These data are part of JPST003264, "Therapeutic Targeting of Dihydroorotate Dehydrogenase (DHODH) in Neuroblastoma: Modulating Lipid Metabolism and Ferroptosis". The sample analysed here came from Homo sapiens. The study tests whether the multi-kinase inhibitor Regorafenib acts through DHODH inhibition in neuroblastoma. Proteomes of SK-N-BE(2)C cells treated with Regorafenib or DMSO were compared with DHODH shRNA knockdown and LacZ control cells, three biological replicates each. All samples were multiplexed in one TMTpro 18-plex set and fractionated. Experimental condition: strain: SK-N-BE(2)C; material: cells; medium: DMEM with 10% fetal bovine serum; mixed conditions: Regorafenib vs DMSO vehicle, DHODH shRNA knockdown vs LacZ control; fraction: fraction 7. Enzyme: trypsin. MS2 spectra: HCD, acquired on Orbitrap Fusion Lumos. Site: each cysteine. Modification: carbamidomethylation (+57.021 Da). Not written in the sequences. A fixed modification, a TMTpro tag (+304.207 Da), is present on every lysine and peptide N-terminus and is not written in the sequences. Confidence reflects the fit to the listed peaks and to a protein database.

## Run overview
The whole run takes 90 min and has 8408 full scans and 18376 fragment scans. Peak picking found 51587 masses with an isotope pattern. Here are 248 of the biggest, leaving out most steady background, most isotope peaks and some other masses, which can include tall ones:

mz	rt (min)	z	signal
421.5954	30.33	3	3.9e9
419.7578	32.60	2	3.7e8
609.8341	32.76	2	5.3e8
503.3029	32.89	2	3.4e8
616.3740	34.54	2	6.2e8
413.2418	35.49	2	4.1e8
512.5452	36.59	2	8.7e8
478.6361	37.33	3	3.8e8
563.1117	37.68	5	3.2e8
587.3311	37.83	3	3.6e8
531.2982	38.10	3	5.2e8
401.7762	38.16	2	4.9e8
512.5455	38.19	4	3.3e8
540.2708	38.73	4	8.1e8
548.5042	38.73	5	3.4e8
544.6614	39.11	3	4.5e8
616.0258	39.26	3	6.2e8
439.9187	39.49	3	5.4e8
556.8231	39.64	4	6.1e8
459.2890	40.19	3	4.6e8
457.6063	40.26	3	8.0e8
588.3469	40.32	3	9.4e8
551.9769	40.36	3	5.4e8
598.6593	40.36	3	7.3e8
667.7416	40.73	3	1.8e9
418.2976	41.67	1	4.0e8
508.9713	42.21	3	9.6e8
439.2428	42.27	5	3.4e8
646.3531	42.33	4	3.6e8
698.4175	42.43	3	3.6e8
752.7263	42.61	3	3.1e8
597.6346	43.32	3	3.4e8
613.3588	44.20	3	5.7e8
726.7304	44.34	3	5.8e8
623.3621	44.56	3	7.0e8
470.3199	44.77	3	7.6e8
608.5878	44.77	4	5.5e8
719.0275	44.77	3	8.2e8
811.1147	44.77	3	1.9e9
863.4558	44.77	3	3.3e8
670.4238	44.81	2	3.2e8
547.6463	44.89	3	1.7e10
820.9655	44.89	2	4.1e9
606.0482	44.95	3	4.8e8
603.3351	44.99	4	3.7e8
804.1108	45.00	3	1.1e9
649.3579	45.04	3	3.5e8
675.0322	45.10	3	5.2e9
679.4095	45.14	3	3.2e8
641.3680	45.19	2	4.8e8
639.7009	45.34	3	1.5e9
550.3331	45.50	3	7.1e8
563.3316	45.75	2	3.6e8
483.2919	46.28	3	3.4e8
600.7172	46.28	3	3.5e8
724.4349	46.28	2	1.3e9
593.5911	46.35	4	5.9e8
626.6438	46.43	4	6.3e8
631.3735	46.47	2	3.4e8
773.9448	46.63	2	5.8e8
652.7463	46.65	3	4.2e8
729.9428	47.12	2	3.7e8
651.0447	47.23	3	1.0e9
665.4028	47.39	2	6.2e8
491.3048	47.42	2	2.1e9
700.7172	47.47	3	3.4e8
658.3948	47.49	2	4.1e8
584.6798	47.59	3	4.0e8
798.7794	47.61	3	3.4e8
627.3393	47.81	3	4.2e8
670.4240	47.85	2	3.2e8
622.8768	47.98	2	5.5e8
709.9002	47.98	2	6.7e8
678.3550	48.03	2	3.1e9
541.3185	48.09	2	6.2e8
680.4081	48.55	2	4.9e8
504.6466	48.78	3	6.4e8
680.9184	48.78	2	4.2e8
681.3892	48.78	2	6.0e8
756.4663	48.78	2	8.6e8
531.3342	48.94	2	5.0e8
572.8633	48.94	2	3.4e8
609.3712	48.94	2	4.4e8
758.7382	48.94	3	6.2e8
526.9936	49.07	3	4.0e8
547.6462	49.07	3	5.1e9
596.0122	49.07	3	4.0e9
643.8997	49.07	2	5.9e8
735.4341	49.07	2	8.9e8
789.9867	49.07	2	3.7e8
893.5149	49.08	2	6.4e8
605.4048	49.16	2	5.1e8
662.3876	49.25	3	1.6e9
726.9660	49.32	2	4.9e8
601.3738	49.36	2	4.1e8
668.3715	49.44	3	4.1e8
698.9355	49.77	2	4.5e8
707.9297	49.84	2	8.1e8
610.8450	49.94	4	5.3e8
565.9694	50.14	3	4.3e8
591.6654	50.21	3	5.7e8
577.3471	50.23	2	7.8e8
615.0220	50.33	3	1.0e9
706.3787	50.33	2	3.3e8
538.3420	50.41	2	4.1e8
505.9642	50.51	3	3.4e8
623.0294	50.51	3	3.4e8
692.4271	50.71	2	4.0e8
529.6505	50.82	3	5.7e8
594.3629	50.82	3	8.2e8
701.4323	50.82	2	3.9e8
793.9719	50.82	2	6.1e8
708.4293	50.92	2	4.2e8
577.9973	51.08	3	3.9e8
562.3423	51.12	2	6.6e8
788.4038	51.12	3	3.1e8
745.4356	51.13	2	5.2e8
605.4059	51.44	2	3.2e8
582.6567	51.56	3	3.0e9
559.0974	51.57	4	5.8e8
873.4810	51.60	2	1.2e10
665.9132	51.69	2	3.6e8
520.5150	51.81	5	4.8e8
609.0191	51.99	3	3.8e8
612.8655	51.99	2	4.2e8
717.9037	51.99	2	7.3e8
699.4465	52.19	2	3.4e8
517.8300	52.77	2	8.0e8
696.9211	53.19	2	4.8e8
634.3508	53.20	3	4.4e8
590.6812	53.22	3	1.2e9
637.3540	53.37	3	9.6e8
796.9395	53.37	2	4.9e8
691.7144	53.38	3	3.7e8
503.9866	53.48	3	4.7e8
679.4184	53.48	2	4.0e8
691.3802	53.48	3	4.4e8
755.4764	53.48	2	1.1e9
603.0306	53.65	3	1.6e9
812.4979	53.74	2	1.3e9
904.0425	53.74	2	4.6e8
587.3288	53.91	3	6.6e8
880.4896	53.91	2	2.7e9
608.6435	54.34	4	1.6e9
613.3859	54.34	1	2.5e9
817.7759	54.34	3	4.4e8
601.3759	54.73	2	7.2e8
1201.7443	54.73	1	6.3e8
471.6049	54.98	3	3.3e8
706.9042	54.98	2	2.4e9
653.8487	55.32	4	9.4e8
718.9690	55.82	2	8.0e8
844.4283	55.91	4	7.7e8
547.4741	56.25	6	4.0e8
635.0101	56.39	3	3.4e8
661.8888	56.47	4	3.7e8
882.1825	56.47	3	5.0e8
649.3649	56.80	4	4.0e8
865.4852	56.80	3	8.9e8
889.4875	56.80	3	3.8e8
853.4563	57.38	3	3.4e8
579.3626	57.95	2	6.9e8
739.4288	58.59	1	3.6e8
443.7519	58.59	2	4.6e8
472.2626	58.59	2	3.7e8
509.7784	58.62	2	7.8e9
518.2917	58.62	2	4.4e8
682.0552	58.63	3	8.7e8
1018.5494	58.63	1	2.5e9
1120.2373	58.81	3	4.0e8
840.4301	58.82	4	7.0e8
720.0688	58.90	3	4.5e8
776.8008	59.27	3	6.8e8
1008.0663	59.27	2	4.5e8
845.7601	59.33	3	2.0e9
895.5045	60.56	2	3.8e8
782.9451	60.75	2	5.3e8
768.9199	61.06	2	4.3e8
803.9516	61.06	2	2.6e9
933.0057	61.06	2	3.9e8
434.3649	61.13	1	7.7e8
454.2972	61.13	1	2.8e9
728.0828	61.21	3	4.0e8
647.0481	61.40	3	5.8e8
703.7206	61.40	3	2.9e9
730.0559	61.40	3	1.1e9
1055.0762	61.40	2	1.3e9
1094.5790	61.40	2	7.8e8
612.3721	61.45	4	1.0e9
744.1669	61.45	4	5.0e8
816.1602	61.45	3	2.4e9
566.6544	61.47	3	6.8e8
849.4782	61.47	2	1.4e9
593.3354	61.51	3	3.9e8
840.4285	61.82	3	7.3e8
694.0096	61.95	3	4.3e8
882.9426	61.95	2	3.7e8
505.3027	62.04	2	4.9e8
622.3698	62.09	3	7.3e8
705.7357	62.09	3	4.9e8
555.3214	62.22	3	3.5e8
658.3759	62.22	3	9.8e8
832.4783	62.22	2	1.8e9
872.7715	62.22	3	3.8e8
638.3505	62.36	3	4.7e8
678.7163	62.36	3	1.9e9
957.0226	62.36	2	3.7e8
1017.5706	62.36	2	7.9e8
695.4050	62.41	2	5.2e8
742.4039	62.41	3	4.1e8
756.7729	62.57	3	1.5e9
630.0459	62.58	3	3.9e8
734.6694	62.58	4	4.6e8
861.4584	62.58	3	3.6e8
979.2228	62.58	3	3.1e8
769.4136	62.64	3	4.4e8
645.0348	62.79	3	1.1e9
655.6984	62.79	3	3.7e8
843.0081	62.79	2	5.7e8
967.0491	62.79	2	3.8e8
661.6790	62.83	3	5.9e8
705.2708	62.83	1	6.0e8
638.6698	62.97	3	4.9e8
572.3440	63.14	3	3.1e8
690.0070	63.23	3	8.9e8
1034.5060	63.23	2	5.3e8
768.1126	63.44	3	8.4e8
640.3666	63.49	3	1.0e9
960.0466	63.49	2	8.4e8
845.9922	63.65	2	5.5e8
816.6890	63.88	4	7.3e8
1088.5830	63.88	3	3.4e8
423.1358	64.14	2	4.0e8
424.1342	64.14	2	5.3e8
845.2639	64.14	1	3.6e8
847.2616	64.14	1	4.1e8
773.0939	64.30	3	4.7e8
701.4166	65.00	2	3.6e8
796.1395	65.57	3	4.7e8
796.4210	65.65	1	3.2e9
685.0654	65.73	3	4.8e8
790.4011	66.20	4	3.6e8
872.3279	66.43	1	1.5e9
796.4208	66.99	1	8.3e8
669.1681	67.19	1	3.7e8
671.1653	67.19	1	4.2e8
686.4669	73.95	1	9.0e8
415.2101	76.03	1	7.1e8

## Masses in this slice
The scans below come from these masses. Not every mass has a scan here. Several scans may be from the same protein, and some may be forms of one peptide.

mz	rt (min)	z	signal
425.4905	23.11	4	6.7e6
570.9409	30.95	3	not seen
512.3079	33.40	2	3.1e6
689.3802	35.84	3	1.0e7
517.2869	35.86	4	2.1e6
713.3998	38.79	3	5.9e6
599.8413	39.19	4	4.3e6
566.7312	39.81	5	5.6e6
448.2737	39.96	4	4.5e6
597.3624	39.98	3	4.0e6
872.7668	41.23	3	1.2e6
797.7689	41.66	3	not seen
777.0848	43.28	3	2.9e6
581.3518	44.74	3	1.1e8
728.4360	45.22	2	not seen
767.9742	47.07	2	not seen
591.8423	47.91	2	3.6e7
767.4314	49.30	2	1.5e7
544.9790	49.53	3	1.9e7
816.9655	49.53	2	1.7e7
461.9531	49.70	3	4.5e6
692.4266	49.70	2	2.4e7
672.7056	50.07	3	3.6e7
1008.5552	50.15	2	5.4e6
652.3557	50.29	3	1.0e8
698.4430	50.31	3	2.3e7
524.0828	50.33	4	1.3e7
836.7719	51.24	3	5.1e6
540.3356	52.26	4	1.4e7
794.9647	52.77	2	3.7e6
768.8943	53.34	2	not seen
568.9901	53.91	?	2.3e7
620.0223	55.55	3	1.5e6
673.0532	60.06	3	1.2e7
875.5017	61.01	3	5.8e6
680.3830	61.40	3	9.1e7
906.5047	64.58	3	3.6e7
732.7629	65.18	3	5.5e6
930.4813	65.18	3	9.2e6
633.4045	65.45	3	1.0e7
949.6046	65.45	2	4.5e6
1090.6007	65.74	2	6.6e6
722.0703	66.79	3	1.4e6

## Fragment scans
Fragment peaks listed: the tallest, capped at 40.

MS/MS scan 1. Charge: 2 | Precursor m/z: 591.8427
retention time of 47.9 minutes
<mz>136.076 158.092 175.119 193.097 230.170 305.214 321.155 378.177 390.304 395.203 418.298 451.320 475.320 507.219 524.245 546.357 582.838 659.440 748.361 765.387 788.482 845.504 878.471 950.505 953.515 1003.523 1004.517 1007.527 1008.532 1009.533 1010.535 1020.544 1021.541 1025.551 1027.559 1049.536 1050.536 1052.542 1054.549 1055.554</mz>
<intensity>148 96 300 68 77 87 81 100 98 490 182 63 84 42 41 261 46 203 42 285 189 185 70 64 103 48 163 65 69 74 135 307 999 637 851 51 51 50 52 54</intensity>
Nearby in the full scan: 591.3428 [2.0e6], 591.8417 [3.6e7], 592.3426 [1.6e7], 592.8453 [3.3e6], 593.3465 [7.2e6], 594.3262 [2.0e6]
Fragment assignments: [(395.20, "y3"), (175.12, "y1"), (765.39, "y7"), (546.36, "b3"), (659.44, "b4"), (788.48, "b5"), (845.50, "b6"), (418.30, "b1"), (136.08, "imm(Y)"), (378.18, "y3-NH3"), (390.30, "a1"), (158.09, "y1-NH3"), (305.21, "tag ion"), (475.32, "b2"), (321.16, "y2-NH3"), (582.84, "parent-H2O 2+"), (748.36, "y7-NH3"), (507.22, "y4-NH3"), (524.25, "y4")]
Suggested sequence: IGALEGYR (prob. 0.99)

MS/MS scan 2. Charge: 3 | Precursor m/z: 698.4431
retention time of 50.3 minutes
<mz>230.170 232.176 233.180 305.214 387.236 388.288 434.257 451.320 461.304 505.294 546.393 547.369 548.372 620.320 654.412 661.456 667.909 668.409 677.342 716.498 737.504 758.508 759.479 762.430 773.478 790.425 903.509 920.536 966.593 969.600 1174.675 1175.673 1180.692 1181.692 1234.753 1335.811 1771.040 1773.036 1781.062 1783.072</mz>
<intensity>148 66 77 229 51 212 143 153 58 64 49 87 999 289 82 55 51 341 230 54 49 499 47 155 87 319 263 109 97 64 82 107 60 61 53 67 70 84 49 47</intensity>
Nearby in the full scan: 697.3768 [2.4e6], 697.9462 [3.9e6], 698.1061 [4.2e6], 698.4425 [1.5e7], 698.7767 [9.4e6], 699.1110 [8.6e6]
Fragment assignments: [(548.37, "y2"), (758.51, "y4"), (668.41, "b7 2+"), (790.43, "b5"), (620.32, "b3"), (903.51, "b6"), (677.34, "b4"), (305.21, "tag ion"), (762.43, "a5"), (451.32, "y1"), (434.26, "b1"), (773.48, "b9 2+"), (1335.81, "b7"), (505.29, "b2"), (661.46, "y3"), (716.50, "internal GILK"), (546.39, "internal LK"), (737.50, "y8 2+")]
Suggested sequence: EADGILKPLPK (prob. 0.99)

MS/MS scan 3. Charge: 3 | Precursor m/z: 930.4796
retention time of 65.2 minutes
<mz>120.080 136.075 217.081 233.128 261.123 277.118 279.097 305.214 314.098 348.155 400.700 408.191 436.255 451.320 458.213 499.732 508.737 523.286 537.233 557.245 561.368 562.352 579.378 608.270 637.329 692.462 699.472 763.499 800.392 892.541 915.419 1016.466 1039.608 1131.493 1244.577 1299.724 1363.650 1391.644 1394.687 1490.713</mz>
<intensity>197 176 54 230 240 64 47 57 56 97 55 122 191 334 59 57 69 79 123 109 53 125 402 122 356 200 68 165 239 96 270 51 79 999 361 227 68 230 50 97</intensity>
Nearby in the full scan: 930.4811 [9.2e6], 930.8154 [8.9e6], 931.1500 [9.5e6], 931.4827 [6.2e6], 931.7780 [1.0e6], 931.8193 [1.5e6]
Fragment assignments: [(1131.49, "b7"), (579.38, "y2"), (1244.58, "b8"), (637.33, "b3"), (451.32, "y1"), (915.42, "b5"), (261.12, "internal PY"), (800.39, "b4"), (1391.64, "b9"), (233.13, "internal PY-CO"), (1299.72, "y8"), (692.46, "y3"), (120.08, "imm(F)"), (436.26, "b1"), (136.08, "imm(Y)"), (763.50, "y4"), (562.35, "y2-NH3"), (537.23, "internal PYFE"), (608.27, "internal PYFEA"), (408.19, "internal PYF"), (348.16, "internal FEA"), (1490.71, "b10"), (892.54, "y5"), (523.29, "b2"), (1039.61, "y6"), (1363.65, "a9"), (277.12, "internal FE"), (305.21, "tag ion"), (217.08, "internal DT"), (561.37, "y2-H2O"), (1016.47, "b6"), (279.10, "internal YD")]
Suggested sequence: MSNYDTDLFVPYFEAIQK (prob. 0.99)

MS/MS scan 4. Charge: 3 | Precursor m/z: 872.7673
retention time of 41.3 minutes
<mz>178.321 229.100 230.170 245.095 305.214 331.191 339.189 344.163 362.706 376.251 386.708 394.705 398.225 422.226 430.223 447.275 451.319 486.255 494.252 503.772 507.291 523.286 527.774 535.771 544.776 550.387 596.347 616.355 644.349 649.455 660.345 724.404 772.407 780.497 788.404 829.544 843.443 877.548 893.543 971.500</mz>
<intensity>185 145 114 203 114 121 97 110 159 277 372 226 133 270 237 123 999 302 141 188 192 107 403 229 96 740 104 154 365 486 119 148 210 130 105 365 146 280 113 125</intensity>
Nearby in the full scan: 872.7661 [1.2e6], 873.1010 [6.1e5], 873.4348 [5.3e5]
Fragment assignments: [(451.32, "y1"), (550.39, "y2"), (649.46, "y3"), (527.77, "b7-H2O 2+"), (386.71, "b4 2+"), (644.35, "b3"), (486.26, "b6 2+"), (877.55, "y5"), (376.25, "b1"), (422.23, "b5 2+"), (772.41, "b4"), (507.29, "b2"), (616.36, "a3"), (843.44, "b5"), (229.10, "internal PM"), (780.50, "y4"), (971.50, "b6"), (305.21, "tag ion")]
Suggested sequence: AMHQAQTM(+15.99)EGCSSPMVVK (prob. 0.80); AMHQAQTMEGCSSPM(+15.99)VVK (prob. 0.20)

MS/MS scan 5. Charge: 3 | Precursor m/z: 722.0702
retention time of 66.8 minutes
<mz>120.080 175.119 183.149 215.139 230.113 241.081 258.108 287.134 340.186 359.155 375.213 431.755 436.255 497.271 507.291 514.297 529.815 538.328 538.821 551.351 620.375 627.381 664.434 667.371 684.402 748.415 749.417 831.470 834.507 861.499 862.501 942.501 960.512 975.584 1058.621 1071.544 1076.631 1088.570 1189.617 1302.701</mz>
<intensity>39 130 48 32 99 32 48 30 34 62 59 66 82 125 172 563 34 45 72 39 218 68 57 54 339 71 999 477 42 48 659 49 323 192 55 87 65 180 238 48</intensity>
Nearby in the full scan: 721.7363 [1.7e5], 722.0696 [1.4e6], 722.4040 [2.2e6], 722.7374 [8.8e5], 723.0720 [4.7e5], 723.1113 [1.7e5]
Fragment assignments: [(749.42, "b4"), (862.50, "b5"), (514.30, "y4"), (831.47, "y7"), (684.40, "y6"), (960.51, "y8"), (1189.62, "y10"), (620.38, "b3"), (975.58, "b6"), (1088.57, "y9"), (507.29, "b2"), (175.12, "y1"), (497.27, "y4-NH3"), (230.11, "internal TQ"), (1071.54, "y9-NH3"), (436.26, "b1"), (627.38, "y5"), (1076.63, "b7"), (359.16, "internal TQE"), (1058.62, "b7-H2O"), (667.37, "y6-NH3"), (942.50, "y8-H2O"), (258.11, "internal QE"), (1302.70, "y11"), (834.51, "a5"), (120.08, "imm(F)"), (340.19, "internal PIE"), (215.14, "internal LT"), (287.13, "y2-NH3")]
Suggested sequence: MALELLTQEFGIPIER (prob. 0.99)

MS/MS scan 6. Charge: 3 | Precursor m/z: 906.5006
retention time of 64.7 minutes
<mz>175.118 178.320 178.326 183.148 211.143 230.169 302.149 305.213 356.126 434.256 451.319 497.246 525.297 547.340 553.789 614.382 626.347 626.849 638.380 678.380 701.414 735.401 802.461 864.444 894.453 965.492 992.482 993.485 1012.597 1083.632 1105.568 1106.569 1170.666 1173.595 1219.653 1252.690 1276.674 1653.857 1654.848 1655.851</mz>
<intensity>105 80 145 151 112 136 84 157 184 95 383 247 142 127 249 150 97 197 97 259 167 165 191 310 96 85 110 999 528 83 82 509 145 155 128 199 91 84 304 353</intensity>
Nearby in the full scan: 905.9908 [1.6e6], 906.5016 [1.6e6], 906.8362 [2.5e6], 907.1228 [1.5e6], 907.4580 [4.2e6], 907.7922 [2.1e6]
Fragment assignments: [(993.49, "b6"), (1012.60, "y6"), (1106.57, "b7"), (451.32, "y1"), (864.44, "b5"), (678.38, "b3"), (802.46, "y4"), (701.41, "y3"), (735.40, "b4"), (305.21, "tag ion"), (183.15, "internal PL-CO"), (614.38, "y2"), (1170.67, "y8"), (1219.65, "b8"), (547.34, "b2"), (211.14, "internal PL"), (434.26, "b1"), (1276.67, "b9"), (965.49, "a6"), (1083.63, "y7")]
Suggested sequence: ELMGEEILGASLSAPLTSYK (prob. 0.99)

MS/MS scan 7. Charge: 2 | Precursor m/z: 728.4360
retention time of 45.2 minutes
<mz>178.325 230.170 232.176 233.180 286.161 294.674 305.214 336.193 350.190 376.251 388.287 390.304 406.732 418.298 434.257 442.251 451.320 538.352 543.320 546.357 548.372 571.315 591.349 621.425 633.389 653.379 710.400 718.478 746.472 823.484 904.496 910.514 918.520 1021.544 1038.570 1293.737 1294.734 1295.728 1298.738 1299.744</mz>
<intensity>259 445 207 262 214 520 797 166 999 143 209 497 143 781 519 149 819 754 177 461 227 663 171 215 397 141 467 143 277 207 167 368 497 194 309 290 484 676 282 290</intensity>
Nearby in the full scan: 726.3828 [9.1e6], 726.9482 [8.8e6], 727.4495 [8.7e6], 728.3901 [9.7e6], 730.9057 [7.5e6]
Fragment assignments: [(451.32, "y1"), (305.21, "tag ion"), (418.30, "b1"), (538.35, "y2"), (390.30, "a1"), (918.52, "b6"), (710.40, "y4"), (546.36, "b2"), (633.39, "b3"), (910.51, "y6"), (1038.57, "y7"), (746.47, "b4"), (823.48, "y5"), (1021.54, "y7-NH3"), (718.48, "a4"), (653.38, "y3")]
Suggested sequence: IQSLGDSK (prob. 0.99)

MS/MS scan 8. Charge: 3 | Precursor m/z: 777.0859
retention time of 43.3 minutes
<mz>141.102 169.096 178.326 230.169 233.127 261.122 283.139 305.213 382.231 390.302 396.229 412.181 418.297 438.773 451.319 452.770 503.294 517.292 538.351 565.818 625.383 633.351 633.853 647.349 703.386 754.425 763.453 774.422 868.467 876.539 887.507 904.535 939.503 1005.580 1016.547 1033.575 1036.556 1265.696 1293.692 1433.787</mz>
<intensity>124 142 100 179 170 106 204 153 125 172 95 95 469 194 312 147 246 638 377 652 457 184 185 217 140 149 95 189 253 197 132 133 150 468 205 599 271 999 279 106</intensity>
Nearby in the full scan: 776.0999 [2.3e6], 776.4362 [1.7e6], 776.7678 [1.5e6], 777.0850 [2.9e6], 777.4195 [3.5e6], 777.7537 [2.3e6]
Fragment assignments: [(1265.70, "a8"), (565.82, "b7 2+"), (517.29, "b6 2+"), (1033.58, "b6"), (1005.58, "a6"), (625.38, "y3"), (538.35, "y2"), (451.32, "y1"), (1293.69, "b8"), (1036.56, "y7"), (868.47, "y5"), (647.35, "b8 2+"), (1016.55, "b6-NH3"), (283.14, "internal PAN"), (876.54, "a5"), (774.42, "b4-NH3"), (233.13, "internal PY-CO"), (305.21, "tag ion"), (939.50, "y6"), (754.43, "y4"), (452.77, "b5 2+"), (169.10, "internal PA"), (703.39, "b3-NH3"), (904.54, "b5"), (887.51, "b5-NH3"), (141.10, "internal PA-CO"), (261.12, "internal PY"), (396.23, "b4 2+"), (412.18, "internal PANE")]
Suggested sequence: RMQALEPYPANESSK (prob. 0.99)

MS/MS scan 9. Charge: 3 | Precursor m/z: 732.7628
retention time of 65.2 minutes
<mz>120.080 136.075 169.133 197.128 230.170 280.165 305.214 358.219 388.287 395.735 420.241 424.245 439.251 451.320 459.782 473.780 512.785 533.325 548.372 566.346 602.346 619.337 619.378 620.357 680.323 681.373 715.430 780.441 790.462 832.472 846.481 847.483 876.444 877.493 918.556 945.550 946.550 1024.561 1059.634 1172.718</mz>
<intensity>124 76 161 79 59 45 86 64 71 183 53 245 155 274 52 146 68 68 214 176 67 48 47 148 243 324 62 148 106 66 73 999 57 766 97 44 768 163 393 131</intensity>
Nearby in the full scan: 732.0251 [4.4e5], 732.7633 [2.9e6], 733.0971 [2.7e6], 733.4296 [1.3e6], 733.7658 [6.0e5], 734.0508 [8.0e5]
Fragment assignments: [(847.48, "b6"), (946.55, "b7"), (877.49, "y5"), (1059.63, "b8"), (681.37, "y3"), (451.32, "y1"), (566.35, "y2"), (1024.56, "y6"), (169.13, "internal PV-CO"), (439.25, "y5 2+"), (780.44, "y4"), (620.36, "b3"), (1172.72, "b9"), (120.08, "imm(F)"), (790.46, "b5"), (918.56, "a7"), (305.21, "tag ion"), (197.13, "internal PV"), (512.79, "y6 2+"), (533.33, "b2"), (602.35, "b3-H2O"), (715.43, "b4-H2O"), (420.24, "b1")]
Suggested sequence: DLSLGGVLLFPVDDK (prob. 0.99)

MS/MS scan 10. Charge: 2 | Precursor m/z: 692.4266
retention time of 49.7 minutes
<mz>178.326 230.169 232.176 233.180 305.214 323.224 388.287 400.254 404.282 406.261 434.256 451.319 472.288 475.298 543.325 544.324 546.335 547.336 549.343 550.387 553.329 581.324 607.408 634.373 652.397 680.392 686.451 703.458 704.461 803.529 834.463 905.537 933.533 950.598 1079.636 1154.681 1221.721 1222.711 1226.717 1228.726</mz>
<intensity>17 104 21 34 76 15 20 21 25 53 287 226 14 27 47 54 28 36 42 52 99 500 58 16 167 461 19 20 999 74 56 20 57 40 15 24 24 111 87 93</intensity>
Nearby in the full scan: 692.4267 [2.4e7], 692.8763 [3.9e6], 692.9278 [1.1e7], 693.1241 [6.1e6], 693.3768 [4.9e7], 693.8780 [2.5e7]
Fragment assignments: [(704.46, "y4"), (581.32, "b2"), (680.39, "b3"), (434.26, "b1"), (451.32, "y1"), (652.40, "a3"), (553.33, "a2"), (305.21, "tag ion"), (803.53, "y5"), (607.41, "y3"), (933.53, "b6"), (834.46, "b5"), (406.26, "a1"), (550.39, "y2"), (950.60, "y6"), (905.54, "a6"), (686.45, "y4-H2O")]
Suggested sequence: EFVPGVK (prob. 0.99)

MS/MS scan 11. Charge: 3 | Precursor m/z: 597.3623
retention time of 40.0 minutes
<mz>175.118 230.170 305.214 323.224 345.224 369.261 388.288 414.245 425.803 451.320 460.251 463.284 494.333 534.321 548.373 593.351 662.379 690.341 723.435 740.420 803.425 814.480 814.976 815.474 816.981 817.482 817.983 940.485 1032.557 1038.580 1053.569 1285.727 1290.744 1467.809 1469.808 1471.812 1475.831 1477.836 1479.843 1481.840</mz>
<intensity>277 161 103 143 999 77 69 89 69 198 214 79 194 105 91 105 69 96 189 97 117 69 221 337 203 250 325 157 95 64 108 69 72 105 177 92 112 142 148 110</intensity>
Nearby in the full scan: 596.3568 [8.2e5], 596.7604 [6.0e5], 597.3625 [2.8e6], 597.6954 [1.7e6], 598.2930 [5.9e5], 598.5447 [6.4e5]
Fragment assignments: [(345.22, "y3"), (175.12, "y1"), (460.25, "y4"), (494.33, "b3 2+"), (723.44, "b7 2+"), (940.49, "y8"), (803.43, "y7"), (1053.57, "y9"), (305.21, "tag ion"), (690.34, "y6"), (369.26, "b1 2+"), (425.80, "b2 2+")]
Suggested sequence: KIHLTEN(+0.98)GIR (prob. 0.99)

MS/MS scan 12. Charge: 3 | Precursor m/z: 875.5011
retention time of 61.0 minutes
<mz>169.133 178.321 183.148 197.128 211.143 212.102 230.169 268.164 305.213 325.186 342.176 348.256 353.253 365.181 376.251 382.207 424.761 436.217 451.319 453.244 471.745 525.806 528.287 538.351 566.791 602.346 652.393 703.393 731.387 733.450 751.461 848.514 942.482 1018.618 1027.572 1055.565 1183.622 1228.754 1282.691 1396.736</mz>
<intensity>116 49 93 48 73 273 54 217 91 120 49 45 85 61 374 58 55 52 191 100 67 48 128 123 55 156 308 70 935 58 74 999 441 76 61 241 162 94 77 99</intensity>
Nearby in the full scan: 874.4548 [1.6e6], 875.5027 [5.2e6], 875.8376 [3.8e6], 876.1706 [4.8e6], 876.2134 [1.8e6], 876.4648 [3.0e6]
Fragment assignments: [(848.51, "y5"), (731.39, "b4"), (942.48, "b6"), (376.25, "b1"), (652.39, "y3"), (212.10, "internal PN"), (1055.57, "b7"), (268.16, "internal PLG"), (451.32, "y1"), (1183.62, "b8"), (602.35, "b3"), (538.35, "y2"), (325.19, "internal PNI"), (169.13, "internal PV-CO"), (453.24, "internal PNIQ"), (1396.74, "b10"), (1228.75, "y9"), (183.15, "internal PL-CO"), (305.21, "tag ion"), (1282.69, "b9"), (1018.62, "y7"), (751.46, "y4"), (211.14, "internal PL"), (703.39, "a4"), (1027.57, "a7"), (733.45, "y4-H2O"), (382.21, "internal NPLG"), (424.76, "y5 2+"), (342.18, "internal QVN"), (197.13, "internal PV"), (348.26, "a1")]
Suggested sequence: APEEPNIQVNPLGIPVNSK (prob. 0.99)

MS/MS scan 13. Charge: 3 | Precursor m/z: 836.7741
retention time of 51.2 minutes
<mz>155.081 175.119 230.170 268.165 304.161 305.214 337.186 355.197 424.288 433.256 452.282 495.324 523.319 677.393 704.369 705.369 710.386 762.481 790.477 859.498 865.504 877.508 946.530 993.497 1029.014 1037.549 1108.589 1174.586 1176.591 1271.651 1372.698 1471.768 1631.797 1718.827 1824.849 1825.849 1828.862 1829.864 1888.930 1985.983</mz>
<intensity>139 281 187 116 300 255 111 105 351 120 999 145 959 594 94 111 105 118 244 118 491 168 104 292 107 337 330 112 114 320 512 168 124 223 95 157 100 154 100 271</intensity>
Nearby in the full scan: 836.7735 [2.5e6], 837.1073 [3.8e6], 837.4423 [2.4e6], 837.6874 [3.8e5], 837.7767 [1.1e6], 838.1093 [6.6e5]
Fragment assignments: [(452.28, "b1"), (523.32, "b2"), (677.39, "b4"), (1372.70, "y9"), (865.50, "y4"), (424.29, "a1"), (1108.59, "y7"), (1271.65, "y8"), (304.16, "y2"), (993.50, "y15 2+"), (175.12, "y1"), (1985.98, "y15"), (305.21, "tag ion"), (790.48, "b5"), (1718.83, "y12"), (877.51, "b6"), (495.32, "a2"), (155.08, "internal PG"), (1631.80, "y11"), (433.26, "y4 2+"), (859.50, "b6-H2O"), (762.48, "a5"), (268.17, "internal PGL"), (1029.01, "y16 2+"), (355.20, "internal PGLS"), (1888.93, "y14")]
Suggested sequence: FAPGLSCVTYAGDKEER (prob. 0.99)

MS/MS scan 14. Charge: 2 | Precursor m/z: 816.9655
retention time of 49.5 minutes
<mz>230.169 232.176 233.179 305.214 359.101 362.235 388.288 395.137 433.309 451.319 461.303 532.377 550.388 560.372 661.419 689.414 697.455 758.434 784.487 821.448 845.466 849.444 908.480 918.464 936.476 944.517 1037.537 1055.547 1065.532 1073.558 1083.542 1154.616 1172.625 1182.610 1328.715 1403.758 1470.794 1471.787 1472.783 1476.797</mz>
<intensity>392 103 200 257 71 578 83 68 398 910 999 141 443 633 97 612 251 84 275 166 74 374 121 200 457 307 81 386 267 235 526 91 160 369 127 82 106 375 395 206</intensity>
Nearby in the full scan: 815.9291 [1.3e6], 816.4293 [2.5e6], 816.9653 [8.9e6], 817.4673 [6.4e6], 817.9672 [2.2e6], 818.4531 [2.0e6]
Fragment assignments: [(461.30, "b2"), (451.32, "y1"), (560.37, "b3"), (689.41, "b4"), (362.24, "b1"), (1083.54, "b7"), (936.48, "b6"), (550.39, "y2"), (433.31, "a2"), (1055.55, "y6-H2O"), (849.44, "b5"), (1182.61, "b8"), (944.52, "y5"), (784.49, "y4"), (1065.53, "b7-H2O"), (305.21, "tag ion"), (697.46, "y3"), (1073.56, "y6"), (918.46, "b6-H2O"), (821.45, "a5"), (1172.63, "y7"), (532.38, "a3"), (908.48, "a6"), (661.42, "a4"), (1154.62, "y7-H2O"), (395.14, "internal CSF")]
Suggested sequence: GVVECSFVK (prob. 0.99)

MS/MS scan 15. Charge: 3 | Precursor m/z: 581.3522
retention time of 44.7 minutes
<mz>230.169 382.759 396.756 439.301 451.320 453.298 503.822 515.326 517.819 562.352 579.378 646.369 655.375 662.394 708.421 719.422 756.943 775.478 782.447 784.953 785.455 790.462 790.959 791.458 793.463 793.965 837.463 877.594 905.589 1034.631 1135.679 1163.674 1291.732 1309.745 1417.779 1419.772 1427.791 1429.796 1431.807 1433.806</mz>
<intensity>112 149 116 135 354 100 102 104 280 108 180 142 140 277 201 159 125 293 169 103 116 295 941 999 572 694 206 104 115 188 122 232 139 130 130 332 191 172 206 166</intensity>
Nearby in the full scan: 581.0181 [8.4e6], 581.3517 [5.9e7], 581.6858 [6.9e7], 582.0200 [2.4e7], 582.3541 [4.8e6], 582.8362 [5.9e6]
Fragment assignments: [(451.32, "y1"), (775.48, "b4-NH3"), (517.82, "b6 2+"), (662.39, "b3-NH3"), (1163.67, "b7"), (837.46, "y4"), (708.42, "y3"), (1034.63, "b6"), (579.38, "y2"), (646.37, "b8 2+"), (1291.73, "b8"), (1135.68, "a7"), (396.76, "b4 2+"), (905.59, "b5"), (562.35, "y2-NH3"), (877.59, "a5"), (515.33, "b2-NH3"), (453.30, "b5 2+")]
Suggested sequence: RAFLIEEQK (prob. 0.99)

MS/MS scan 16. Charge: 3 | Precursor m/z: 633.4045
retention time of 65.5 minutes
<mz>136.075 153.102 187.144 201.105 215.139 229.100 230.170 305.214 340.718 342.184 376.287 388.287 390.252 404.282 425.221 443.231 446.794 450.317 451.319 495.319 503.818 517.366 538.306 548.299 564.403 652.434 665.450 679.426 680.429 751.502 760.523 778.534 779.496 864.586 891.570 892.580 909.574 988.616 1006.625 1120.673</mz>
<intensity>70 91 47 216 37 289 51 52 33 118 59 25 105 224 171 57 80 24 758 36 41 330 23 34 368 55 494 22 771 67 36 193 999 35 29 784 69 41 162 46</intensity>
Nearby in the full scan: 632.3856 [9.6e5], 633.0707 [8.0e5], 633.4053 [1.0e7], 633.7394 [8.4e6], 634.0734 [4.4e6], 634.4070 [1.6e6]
Fragment assignments: [(779.50, "b4"), (892.58, "b5"), (680.43, "b3"), (451.32, "y1"), (665.45, "y3"), (564.40, "y2"), (517.37, "b2"), (229.10, "internal PM"), (404.28, "b1"), (201.11, "internal PM-CO"), (778.53, "y4"), (1006.63, "y6"), (342.18, "internal LPM"), (136.08, "imm(Y)"), (909.57, "y5"), (751.50, "a4"), (376.29, "a1"), (443.23, "internal PMLT"), (652.43, "a3"), (305.21, "tag ion"), (187.14, "internal LT-CO"), (1120.67, "b7"), (988.62, "y6-H2O"), (503.82, "y6 2+"), (215.14, "internal LT"), (760.52, "y4-H2O"), (864.59, "a5"), (891.57, "y5-H2O")]
Suggested sequence: VIYVLPMLTIK (prob. 0.99)

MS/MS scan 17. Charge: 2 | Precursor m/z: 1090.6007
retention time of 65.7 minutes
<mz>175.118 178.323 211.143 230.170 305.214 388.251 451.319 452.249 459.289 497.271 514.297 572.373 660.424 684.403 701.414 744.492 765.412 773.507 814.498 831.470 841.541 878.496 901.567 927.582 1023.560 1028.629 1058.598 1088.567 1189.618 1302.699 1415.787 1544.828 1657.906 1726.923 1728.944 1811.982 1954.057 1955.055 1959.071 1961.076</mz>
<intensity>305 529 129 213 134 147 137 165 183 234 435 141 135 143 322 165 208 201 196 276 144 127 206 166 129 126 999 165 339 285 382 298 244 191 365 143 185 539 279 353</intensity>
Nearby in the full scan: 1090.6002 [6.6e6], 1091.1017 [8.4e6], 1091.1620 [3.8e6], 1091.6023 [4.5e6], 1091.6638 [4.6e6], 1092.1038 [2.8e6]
Relative to scan 5, the neutral mass is about 16.00 Da heavier. Shared peaks include scan 5's y1, y4, y6, y7, y9, y10 and y11. Shifted by that mass: that scan's b1 to 452.25, b4 to 765.41, b5 to 878.50.
Fragment assignments: [(1058.60, "parent-CH4SO 2+"), (514.30, "y4"), (1415.79, "y12"), (1728.94, "y15"), (1189.62, "y10"), (701.41, "b4-CH4SO"), (175.12, "y1"), (1544.83, "y13"), (1302.70, "y11"), (831.47, "y7"), (1657.91, "y14"), (497.27, "y4-NH3"), (765.41, "b4"), (814.50, "b5-CH4SO"), (459.29, "b2-CH4SO"), (927.58, "b6-CH4SO"), (1088.57, "y9"), (452.25, "b1"), (684.40, "y6"), (572.37, "b3-CH4SO"), (305.21, "tag ion"), (878.50, "b5"), (1028.63, "b7-CH4SO")]
Suggested sequence: M(+15.99)ALELLTQEFGIPIER (prob. 0.99)

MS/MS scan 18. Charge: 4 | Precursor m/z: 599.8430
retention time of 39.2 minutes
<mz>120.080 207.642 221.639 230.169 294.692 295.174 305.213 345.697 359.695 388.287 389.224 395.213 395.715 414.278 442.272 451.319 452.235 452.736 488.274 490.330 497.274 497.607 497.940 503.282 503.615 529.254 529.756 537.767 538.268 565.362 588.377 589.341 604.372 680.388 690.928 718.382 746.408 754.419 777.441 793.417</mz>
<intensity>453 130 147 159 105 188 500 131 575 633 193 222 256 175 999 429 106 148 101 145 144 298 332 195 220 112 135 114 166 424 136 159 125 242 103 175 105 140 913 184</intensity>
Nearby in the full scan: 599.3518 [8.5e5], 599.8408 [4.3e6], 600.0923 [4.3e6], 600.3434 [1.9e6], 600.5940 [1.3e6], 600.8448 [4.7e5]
Fragment assignments: [(442.27, "b1"), (777.44, "y4"), (359.70, "b3 2+"), (305.21, "tag ion"), (120.08, "imm(F)"), (451.32, "y1"), (565.36, "y2"), (680.39, "y3"), (395.21, "b4 2+"), (389.22, "y4 2+"), (295.17, "b2 2+"), (414.28, "a1"), (718.38, "b3"), (589.34, "b2"), (221.64, "b1 2+"), (490.33, "internal GK"), (529.76, "b7-NH3 2+ M+1"), (604.37, "internal NGK"), (537.77, "b7 2+"), (529.25, "b7-NH3 2+"), (452.24, "b5 2+")]
Suggested sequence: HFEANNGKLPDNK (prob. 0.99)

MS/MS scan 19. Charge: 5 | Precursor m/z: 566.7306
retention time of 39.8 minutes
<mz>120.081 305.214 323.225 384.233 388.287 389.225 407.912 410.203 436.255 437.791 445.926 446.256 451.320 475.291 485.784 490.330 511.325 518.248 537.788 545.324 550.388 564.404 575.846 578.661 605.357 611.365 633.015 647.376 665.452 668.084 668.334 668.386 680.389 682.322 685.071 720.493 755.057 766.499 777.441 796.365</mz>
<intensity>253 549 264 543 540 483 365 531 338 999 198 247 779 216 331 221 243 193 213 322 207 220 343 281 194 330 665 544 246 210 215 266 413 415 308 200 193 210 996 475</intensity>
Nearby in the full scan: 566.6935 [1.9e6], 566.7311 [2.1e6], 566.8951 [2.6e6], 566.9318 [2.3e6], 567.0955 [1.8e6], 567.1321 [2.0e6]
Relative to scan 18, the neutral mass is about 433.27 Da heavier. The peaks in common include that scan's y1, y3, y4 and y4 2+.
Fragment assignments: [(437.79, "b2 2+"), (777.44, "y4"), (451.32, "y1"), (305.21, "tag ion"), (647.38, "b9 3+"), (384.23, "b4 3+"), (389.23, "y4 2+"), (680.39, "y3"), (407.91, "b5 3+"), (575.85, "b4 2+"), (611.37, "b5 2+"), (685.07, "b10 3+"), (668.39, "b6 2+"), (120.08, "imm(F)"), (446.26, "b6 3+ M+1"), (511.33, "b3 2+"), (490.33, "internal GK"), (445.93, "b6 3+"), (605.36, "internal N(+0.98)GK")]
Suggested sequence: KHFEANN(+0.98)GKLPDNK (prob. 0.90)

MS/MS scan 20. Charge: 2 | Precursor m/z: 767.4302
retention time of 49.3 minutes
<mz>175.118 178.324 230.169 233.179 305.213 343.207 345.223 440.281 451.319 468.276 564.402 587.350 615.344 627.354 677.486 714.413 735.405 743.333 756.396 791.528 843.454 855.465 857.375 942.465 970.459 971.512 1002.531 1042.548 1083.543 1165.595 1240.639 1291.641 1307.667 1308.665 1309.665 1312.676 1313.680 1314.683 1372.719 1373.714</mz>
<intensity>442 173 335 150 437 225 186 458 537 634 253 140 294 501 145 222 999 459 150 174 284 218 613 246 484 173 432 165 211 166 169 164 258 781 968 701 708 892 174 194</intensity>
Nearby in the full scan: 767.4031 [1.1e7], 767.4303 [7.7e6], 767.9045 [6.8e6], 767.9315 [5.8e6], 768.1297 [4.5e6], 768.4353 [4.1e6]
Fragment assignments: [(468.28, "b1"), (857.38, "b4"), (451.32, "y1"), (970.46, "b5"), (743.33, "b3"), (440.28, "a1"), (305.21, "tag ion"), (564.40, "y2"), (942.47, "a5"), (1083.54, "b6"), (791.53, "y4"), (677.49, "y3")]
Suggested sequence: YCDNLLK (prob. 0.99)
Probable second peptide in the scan: YFVEAGAM(+15.99)AVR, charge 2, m/z 767.41; its peaks: y1 175.12, y3 345.22, b2 615.34, b3 714.41, b4 843.45, b6 971.51, b7 1042.55

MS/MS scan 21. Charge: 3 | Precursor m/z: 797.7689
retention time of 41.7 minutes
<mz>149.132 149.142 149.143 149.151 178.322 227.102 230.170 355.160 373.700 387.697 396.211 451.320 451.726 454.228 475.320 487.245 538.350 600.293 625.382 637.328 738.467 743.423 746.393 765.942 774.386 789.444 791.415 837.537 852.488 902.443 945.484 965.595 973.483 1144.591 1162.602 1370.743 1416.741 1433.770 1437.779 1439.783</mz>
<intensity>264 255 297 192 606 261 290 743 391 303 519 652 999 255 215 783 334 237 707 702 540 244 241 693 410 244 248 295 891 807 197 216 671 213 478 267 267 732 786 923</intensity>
Fragment assignments: [(451.73, "b5 2+"), (902.44, "b5"), (487.25, "b6 2+"), (355.16, "internal PEQ"), (625.38, "y3"), (637.33, "b3"), (973.48, "b6"), (451.32, "y1"), (738.47, "y4"), (774.39, "b4"), (538.35, "y2"), (387.70, "b4 2+"), (837.54, "y5"), (227.10, "internal PE"), (454.23, "internal PEQV"), (746.39, "a4"), (600.29, "b8 2+"), (965.60, "y6"), (945.48, "a6")]
Suggested sequence: TACHQAPEQVQVLSSK (prob. 0.99)

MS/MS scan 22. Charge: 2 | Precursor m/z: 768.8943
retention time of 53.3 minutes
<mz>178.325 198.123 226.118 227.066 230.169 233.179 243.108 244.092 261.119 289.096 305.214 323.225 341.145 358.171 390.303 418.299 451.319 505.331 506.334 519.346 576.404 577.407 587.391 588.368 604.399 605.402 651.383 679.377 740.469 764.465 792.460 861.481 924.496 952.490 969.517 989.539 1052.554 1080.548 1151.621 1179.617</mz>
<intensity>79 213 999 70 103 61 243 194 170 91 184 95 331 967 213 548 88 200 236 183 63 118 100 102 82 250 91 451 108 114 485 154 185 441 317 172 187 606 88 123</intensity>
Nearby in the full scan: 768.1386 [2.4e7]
Fragment assignments: [(226.12, "internal PQ"), (358.17, "y3"), (1080.55, "b6"), (418.30, "b1"), (792.46, "b4"), (679.38, "b3"), (952.49, "b5"), (341.15, "y3-NH3"), (243.11, "y2-H2O"), (390.30, "a1"), (198.12, "internal PQ-CO"), (244.09, "y2-NH3"), (1052.55, "a6"), (924.50, "a5"), (305.21, "tag ion"), (519.35, "b2"), (261.12, "y2"), (1179.62, "b7"), (764.47, "a4"), (289.10, "internal CQ"), (651.38, "a3"), (1151.62, "a7")]
Suggested sequence: ITCLCQVPQN (prob. 0.99)

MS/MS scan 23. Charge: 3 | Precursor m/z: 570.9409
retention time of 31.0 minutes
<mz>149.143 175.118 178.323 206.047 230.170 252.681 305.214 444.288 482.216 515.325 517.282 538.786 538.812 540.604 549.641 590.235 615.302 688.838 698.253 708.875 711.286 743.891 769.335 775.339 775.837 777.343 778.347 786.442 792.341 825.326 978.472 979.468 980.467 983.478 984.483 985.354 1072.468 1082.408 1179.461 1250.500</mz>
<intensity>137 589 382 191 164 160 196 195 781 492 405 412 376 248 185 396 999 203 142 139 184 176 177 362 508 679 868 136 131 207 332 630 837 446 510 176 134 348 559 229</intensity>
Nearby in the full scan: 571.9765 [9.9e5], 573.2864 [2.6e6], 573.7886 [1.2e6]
Fragment assignments: [(615.30, "b8 2+"), (482.22, "y3"), (175.12, "y1"), (1179.46, "y9"), (515.33, "b2-NH3"), (590.24, "y9 2+"), (1082.41, "y8"), (1250.50, "y10"), (825.33, "y6"), (688.84, "b9 2+"), (305.21, "tag ion"), (711.29, "y5"), (985.35, "y7"), (698.25, "internal PPCNND")]
Suggested sequence: RAPPCNNDFCR (prob. 0.99)

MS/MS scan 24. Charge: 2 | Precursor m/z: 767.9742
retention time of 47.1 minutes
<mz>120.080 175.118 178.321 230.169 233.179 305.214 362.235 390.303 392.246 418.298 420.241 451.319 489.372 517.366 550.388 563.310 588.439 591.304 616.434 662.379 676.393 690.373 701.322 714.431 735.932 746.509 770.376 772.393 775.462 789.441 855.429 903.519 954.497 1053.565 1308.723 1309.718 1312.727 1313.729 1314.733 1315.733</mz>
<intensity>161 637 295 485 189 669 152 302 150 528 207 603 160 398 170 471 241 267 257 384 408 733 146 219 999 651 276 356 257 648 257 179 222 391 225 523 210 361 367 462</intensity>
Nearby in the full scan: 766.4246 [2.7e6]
Fragment assignments: [(690.37, "b4"), (305.21, "tag ion"), (746.51, "y4"), (789.44, "b5"), (451.32, "y1"), (563.31, "a3"), (662.38, "a4"), (591.30, "b3"), (420.24, "b1"), (550.39, "y2"), (392.25, "a1")]
Suggested sequence: DNGVVPVVK (prob. 0.99)

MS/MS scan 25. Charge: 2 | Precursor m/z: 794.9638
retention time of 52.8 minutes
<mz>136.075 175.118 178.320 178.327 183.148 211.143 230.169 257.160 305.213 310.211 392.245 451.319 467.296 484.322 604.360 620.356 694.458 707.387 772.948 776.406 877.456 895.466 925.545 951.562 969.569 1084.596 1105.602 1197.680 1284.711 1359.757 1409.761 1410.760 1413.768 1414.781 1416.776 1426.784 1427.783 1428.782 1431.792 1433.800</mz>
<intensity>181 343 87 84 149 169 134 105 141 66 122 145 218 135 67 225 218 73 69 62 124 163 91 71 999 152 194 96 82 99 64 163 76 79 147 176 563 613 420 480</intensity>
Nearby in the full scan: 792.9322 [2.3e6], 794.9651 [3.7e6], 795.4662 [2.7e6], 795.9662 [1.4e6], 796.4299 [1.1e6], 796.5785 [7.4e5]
Fragment assignments: [(969.57, "y9"), (175.12, "y1"), (620.36, "b3"), (694.46, "y6"), (467.30, "y4-NH3"), (1105.60, "b8"), (211.14, "internal PL"), (895.47, "b6"), (1084.60, "y10"), (183.15, "internal PL-CO"), (305.21, "tag ion"), (484.32, "y4"), (877.46, "b6-H2O"), (392.25, "b1"), (257.16, "y2-NH3"), (1197.68, "y11"), (707.39, "b4"), (951.56, "y9-H2O"), (310.21, "internal PIV"), (776.41, "b5-H2O")]
Suggested sequence: SLDSSTPLPIVR (prob. 0.99)

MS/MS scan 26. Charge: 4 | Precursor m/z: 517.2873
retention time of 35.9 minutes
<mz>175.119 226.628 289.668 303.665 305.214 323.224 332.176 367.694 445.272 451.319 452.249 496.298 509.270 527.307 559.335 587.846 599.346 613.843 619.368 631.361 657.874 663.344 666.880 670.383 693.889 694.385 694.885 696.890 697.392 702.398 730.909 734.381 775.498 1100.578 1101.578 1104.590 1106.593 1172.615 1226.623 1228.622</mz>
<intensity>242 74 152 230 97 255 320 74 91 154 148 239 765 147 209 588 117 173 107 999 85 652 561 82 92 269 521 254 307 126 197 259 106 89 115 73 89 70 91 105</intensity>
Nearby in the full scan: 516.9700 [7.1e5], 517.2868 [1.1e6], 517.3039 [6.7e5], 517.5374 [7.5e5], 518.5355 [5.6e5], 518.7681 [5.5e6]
Fragment assignments: [(631.36, "y9 2+"), (509.27, "b2"), (663.34, "b4"), (587.85, "y8 2+"), (666.88, "y10 2+"), (734.38, "b5"), (559.34, "y7 2+"), (730.91, "y12 2+"), (451.32, "y1"), (452.25, "b1"), (702.40, "y11 2+"), (599.35, "b4-CH4SO"), (775.50, "y4"), (305.21, "tag ion"), (693.89, "y11-NH3 2+"), (445.27, "b2-CH4SO"), (657.87, "y10-H2O 2+"), (670.38, "b5-CH4SO")]
Suggested sequence: M(+15.99)GPGAASGGERPNLK (prob. 0.99)

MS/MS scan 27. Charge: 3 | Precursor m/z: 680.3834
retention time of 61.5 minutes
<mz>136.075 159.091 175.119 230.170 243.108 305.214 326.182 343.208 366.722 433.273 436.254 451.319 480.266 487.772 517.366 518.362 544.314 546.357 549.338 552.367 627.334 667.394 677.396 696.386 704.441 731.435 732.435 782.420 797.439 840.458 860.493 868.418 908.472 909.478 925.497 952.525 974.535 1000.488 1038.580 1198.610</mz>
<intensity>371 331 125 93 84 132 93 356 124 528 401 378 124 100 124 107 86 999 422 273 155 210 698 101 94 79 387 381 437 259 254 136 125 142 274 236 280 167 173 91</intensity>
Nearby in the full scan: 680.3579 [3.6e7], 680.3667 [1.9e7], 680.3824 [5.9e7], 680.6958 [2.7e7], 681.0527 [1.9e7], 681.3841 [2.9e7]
Fragment assignments: [(546.36, "b2"), (433.27, "b1"), (732.44, "b3"), (782.42, "y4"), (451.32, "y1"), (159.09, "imm(W)"), (974.54, "b5"), (552.37, "y2"), (860.49, "b4"), (952.53, "y6"), (667.39, "y3"), (305.21, "tag ion"), (518.36, "a2"), (704.44, "a3"), (243.11, "internal QN")]
Suggested sequence: QIWQNLGLDDTK (prob. 0.99)

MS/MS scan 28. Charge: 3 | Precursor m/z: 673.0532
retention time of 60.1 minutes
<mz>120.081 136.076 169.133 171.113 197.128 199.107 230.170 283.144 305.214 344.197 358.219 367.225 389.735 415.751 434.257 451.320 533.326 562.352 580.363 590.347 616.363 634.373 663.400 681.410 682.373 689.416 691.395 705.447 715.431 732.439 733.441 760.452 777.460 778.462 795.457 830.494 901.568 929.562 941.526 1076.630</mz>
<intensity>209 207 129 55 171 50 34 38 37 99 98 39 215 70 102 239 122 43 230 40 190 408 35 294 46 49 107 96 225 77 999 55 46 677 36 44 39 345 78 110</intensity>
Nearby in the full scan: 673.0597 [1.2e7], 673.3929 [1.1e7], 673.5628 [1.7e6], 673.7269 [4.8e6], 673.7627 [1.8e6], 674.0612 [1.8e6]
Fragment assignments: [(733.44, "b4"), (778.46, "y4"), (634.37, "b3"), (929.56, "b6"), (681.41, "y3"), (451.32, "y1"), (580.36, "y2"), (715.43, "b4-H2O"), (389.74, "y4 2+"), (120.08, "imm(F)"), (136.08, "imm(Y)"), (616.36, "b3-H2O"), (197.13, "internal VP"), (169.13, "internal VP-CO"), (533.33, "b2"), (1076.63, "b7"), (434.26, "b1"), (344.20, "internal PVF"), (705.45, "a4"), (941.53, "y5"), (760.45, "y4-H2O"), (171.11, "internal PT-CO"), (199.11, "internal PT"), (830.49, "b5"), (562.35, "y2-H2O"), (901.57, "a6"), (305.21, "tag ion"), (663.40, "y3-H2O")]
Suggested sequence: EVTVPVFYPTEK (prob. 0.99)

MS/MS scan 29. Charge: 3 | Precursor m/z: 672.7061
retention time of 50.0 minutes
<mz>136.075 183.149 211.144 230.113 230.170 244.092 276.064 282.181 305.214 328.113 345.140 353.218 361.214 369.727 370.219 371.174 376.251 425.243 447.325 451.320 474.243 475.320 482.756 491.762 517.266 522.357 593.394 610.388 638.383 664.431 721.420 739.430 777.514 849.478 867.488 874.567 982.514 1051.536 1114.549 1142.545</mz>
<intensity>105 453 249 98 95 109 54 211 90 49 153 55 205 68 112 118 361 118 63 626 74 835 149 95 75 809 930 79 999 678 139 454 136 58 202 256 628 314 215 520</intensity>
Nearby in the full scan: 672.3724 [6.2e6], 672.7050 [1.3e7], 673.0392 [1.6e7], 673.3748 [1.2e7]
Fragment assignments: [(638.38, "b3"), (593.39, "y3"), (475.32, "b2"), (522.36, "y2"), (664.43, "y4"), (982.51, "b6"), (451.32, "y1"), (1142.55, "b7"), (739.43, "b4"), (183.15, "internal PL-CO"), (376.25, "b1"), (874.57, "y6"), (211.14, "internal PL"), (1114.55, "a7"), (282.18, "internal PLA"), (867.49, "b5"), (345.14, "internal TQD"), (721.42, "b4-H2O"), (777.51, "y5"), (371.17, "internal CPL"), (244.09, "internal QD"), (136.08, "imm(Y)"), (230.11, "internal TQ"), (305.21, "tag ion"), (610.39, "a3"), (447.33, "a2"), (849.48, "b5-H2O"), (353.22, "internal PLAA"), (276.06, "internal DC")]
Suggested sequence: AVYTQDCPLAAAK (prob. 0.99)

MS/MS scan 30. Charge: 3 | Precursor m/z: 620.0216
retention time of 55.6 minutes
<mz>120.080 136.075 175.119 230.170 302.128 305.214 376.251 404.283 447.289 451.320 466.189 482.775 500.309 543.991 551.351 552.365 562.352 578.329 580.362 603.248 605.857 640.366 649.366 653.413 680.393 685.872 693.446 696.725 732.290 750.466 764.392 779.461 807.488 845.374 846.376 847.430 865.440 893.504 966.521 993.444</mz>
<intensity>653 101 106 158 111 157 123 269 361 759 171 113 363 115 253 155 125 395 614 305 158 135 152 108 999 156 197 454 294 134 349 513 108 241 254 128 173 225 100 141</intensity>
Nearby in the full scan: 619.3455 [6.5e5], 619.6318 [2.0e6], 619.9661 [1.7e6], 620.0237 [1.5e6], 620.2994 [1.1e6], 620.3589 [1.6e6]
Fragment assignments: [(680.39, "b3"), (451.32, "y1"), (120.08, "imm(F)"), (580.36, "y2"), (779.46, "b4"), (404.28, "b1"), (551.35, "b2"), (893.50, "b5"), (693.45, "y3"), (305.21, "tag ion"), (562.35, "y2-H2O"), (807.49, "y4")]
Suggested sequence: VFEVNASNLEK (prob. 0.99)

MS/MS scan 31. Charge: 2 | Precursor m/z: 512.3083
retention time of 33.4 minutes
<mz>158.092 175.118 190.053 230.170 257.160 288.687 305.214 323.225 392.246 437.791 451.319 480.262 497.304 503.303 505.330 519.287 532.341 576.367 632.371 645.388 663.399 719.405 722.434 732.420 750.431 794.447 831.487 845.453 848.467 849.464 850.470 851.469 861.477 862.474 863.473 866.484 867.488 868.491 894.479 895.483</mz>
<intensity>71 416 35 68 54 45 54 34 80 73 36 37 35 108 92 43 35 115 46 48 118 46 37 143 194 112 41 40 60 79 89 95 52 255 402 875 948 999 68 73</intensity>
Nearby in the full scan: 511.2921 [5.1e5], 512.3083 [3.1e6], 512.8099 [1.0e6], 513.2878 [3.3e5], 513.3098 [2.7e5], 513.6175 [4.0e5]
Fragment assignments: [(175.12, "y1"), (750.43, "b5"), (732.42, "b5-H2O"), (663.40, "b4"), (576.37, "b3"), (503.30, "parent-H2O 2+"), (505.33, "b2"), (392.25, "b1"), (158.09, "y1-NH3"), (257.16, "y2-NH3"), (305.21, "tag ion"), (645.39, "b4-H2O"), (632.37, "y6"), (519.29, "y5"), (831.49, "b6-H2O"), (722.43, "a5")]
Suggested sequence: SIASSVR (prob. 0.99)

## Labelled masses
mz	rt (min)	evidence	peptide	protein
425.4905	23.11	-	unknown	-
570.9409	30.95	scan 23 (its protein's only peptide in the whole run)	RAPPCNNDFCR	MGA (rests on one peptide)
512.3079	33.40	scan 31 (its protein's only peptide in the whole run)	SIASSVR	KRI1 (rests on one peptide)
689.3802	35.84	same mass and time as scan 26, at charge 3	M(+15.99)GPGAASGGERPNLK	RAB1B (or a close relative)
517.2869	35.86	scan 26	M(+15.99)GPGAASGGERPNLK	RAB1B (or a close relative)
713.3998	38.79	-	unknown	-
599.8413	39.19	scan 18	HFEANNGKLPDNK	LARS1
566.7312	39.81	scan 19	KHFEANN(+0.98)GKLPDNK	LARS1
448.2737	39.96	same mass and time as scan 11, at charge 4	KIHLTEN(+0.98)GIR	LARS1
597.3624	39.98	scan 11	KIHLTEN(+0.98)GIR	LARS1
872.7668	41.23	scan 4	AMHQAQTM(+15.99)EGCSSPMVVK (site uncertain)	CELF1
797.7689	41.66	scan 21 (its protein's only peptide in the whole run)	TACHQAPEQVQVLSSK	CHPT1 (rests on one peptide)
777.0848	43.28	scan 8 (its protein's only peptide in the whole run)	RMQALEPYPANESSK	RNMT (rests on one peptide)
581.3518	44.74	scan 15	RAFLIEEQK	RPL34
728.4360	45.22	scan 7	IQSLGDSK	AARS1
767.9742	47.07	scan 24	DNGVVPVVK	LARS1
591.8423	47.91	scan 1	IGALEGYR	NARS1
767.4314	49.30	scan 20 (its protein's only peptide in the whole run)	YCDNLLK	CUL2 (rests on one peptide)
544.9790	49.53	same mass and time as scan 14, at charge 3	GVVECSFVK	MDH2
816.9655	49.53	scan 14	GVVECSFVK	MDH2
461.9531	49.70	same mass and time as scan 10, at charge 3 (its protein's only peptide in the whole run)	EFVPGVK	PAIP2 (or a close relative) (rests on one peptide)
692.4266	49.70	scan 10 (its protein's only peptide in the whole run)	EFVPGVK	PAIP2 (or a close relative) (rests on one peptide)
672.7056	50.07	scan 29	AVYTQDCPLAAAK	AARS1
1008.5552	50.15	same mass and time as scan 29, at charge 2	AVYTQDCPLAAAK	AARS1
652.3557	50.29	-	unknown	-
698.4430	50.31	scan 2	EADGILKPLPK	AARS1
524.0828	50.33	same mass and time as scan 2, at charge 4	EADGILKPLPK	AARS1
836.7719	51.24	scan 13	FAPGLSCVTYAGDKEER	CHD1L
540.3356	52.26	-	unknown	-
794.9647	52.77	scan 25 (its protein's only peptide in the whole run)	SLDSSTPLPIVR	URB2 (rests on one peptide)
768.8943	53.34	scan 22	ITCLCQVPQN	AARS1
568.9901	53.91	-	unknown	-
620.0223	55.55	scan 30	VFEVNASNLEK	LARS1
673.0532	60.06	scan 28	EVTVPVFYPTEK	MCAM
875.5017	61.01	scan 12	APEEPNIQVNPLGIPVNSK	MCAM
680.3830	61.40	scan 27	QIWQNLGLDDTK	AARS1
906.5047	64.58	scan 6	ELMGEEILGASLSAPLTSYK	LARS1
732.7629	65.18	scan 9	DLSLGGVLLFPVDDK	CHD1L
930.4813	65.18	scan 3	MSNYDTDLFVPYFEAIQK	AARS1
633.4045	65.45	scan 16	VIYVLPMLTIK	LARS1
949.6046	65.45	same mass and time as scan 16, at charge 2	VIYVLPMLTIK	LARS1
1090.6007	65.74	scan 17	M(+15.99)ALELLTQEFGIPIER	AARS1
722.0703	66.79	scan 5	MALELLTQEFGIPIER	AARS1

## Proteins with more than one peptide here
- Scans 2, 3, 5, 7, 17, 22, 27 and 29: 7 peptides of Alanine--tRNA ligase, cytoplasmic (AARS1, P49588). These scans cover residues 117-132, 154-165, 225-235, 255-272, 397-404, 665-677 and 899-908 of its 968 residues.
- Scans 6, 11, 16, 18, 19, 24 and 30: 7 peptides of Leucine--tRNA ligase, cytoplasmic (LARS1, Q9P2J5). These scans cover residues 29-39, 342-381, 957-970 and 1155-1164 of its 1176 residues.
- Scans 9 and 13: 2 peptides of Chromodomain-helicase-DNA-binding protein 1-like (CHD1L, Q86WJ1). These scans cover residues 117-133 and 774-788 of its 897 residues.
- Scans 12 and 28: 2 peptides of Cell surface glycoprotein MUC18 (MCAM, P43121). These scans cover residues 135-153 and 240-251 of its 646 residues.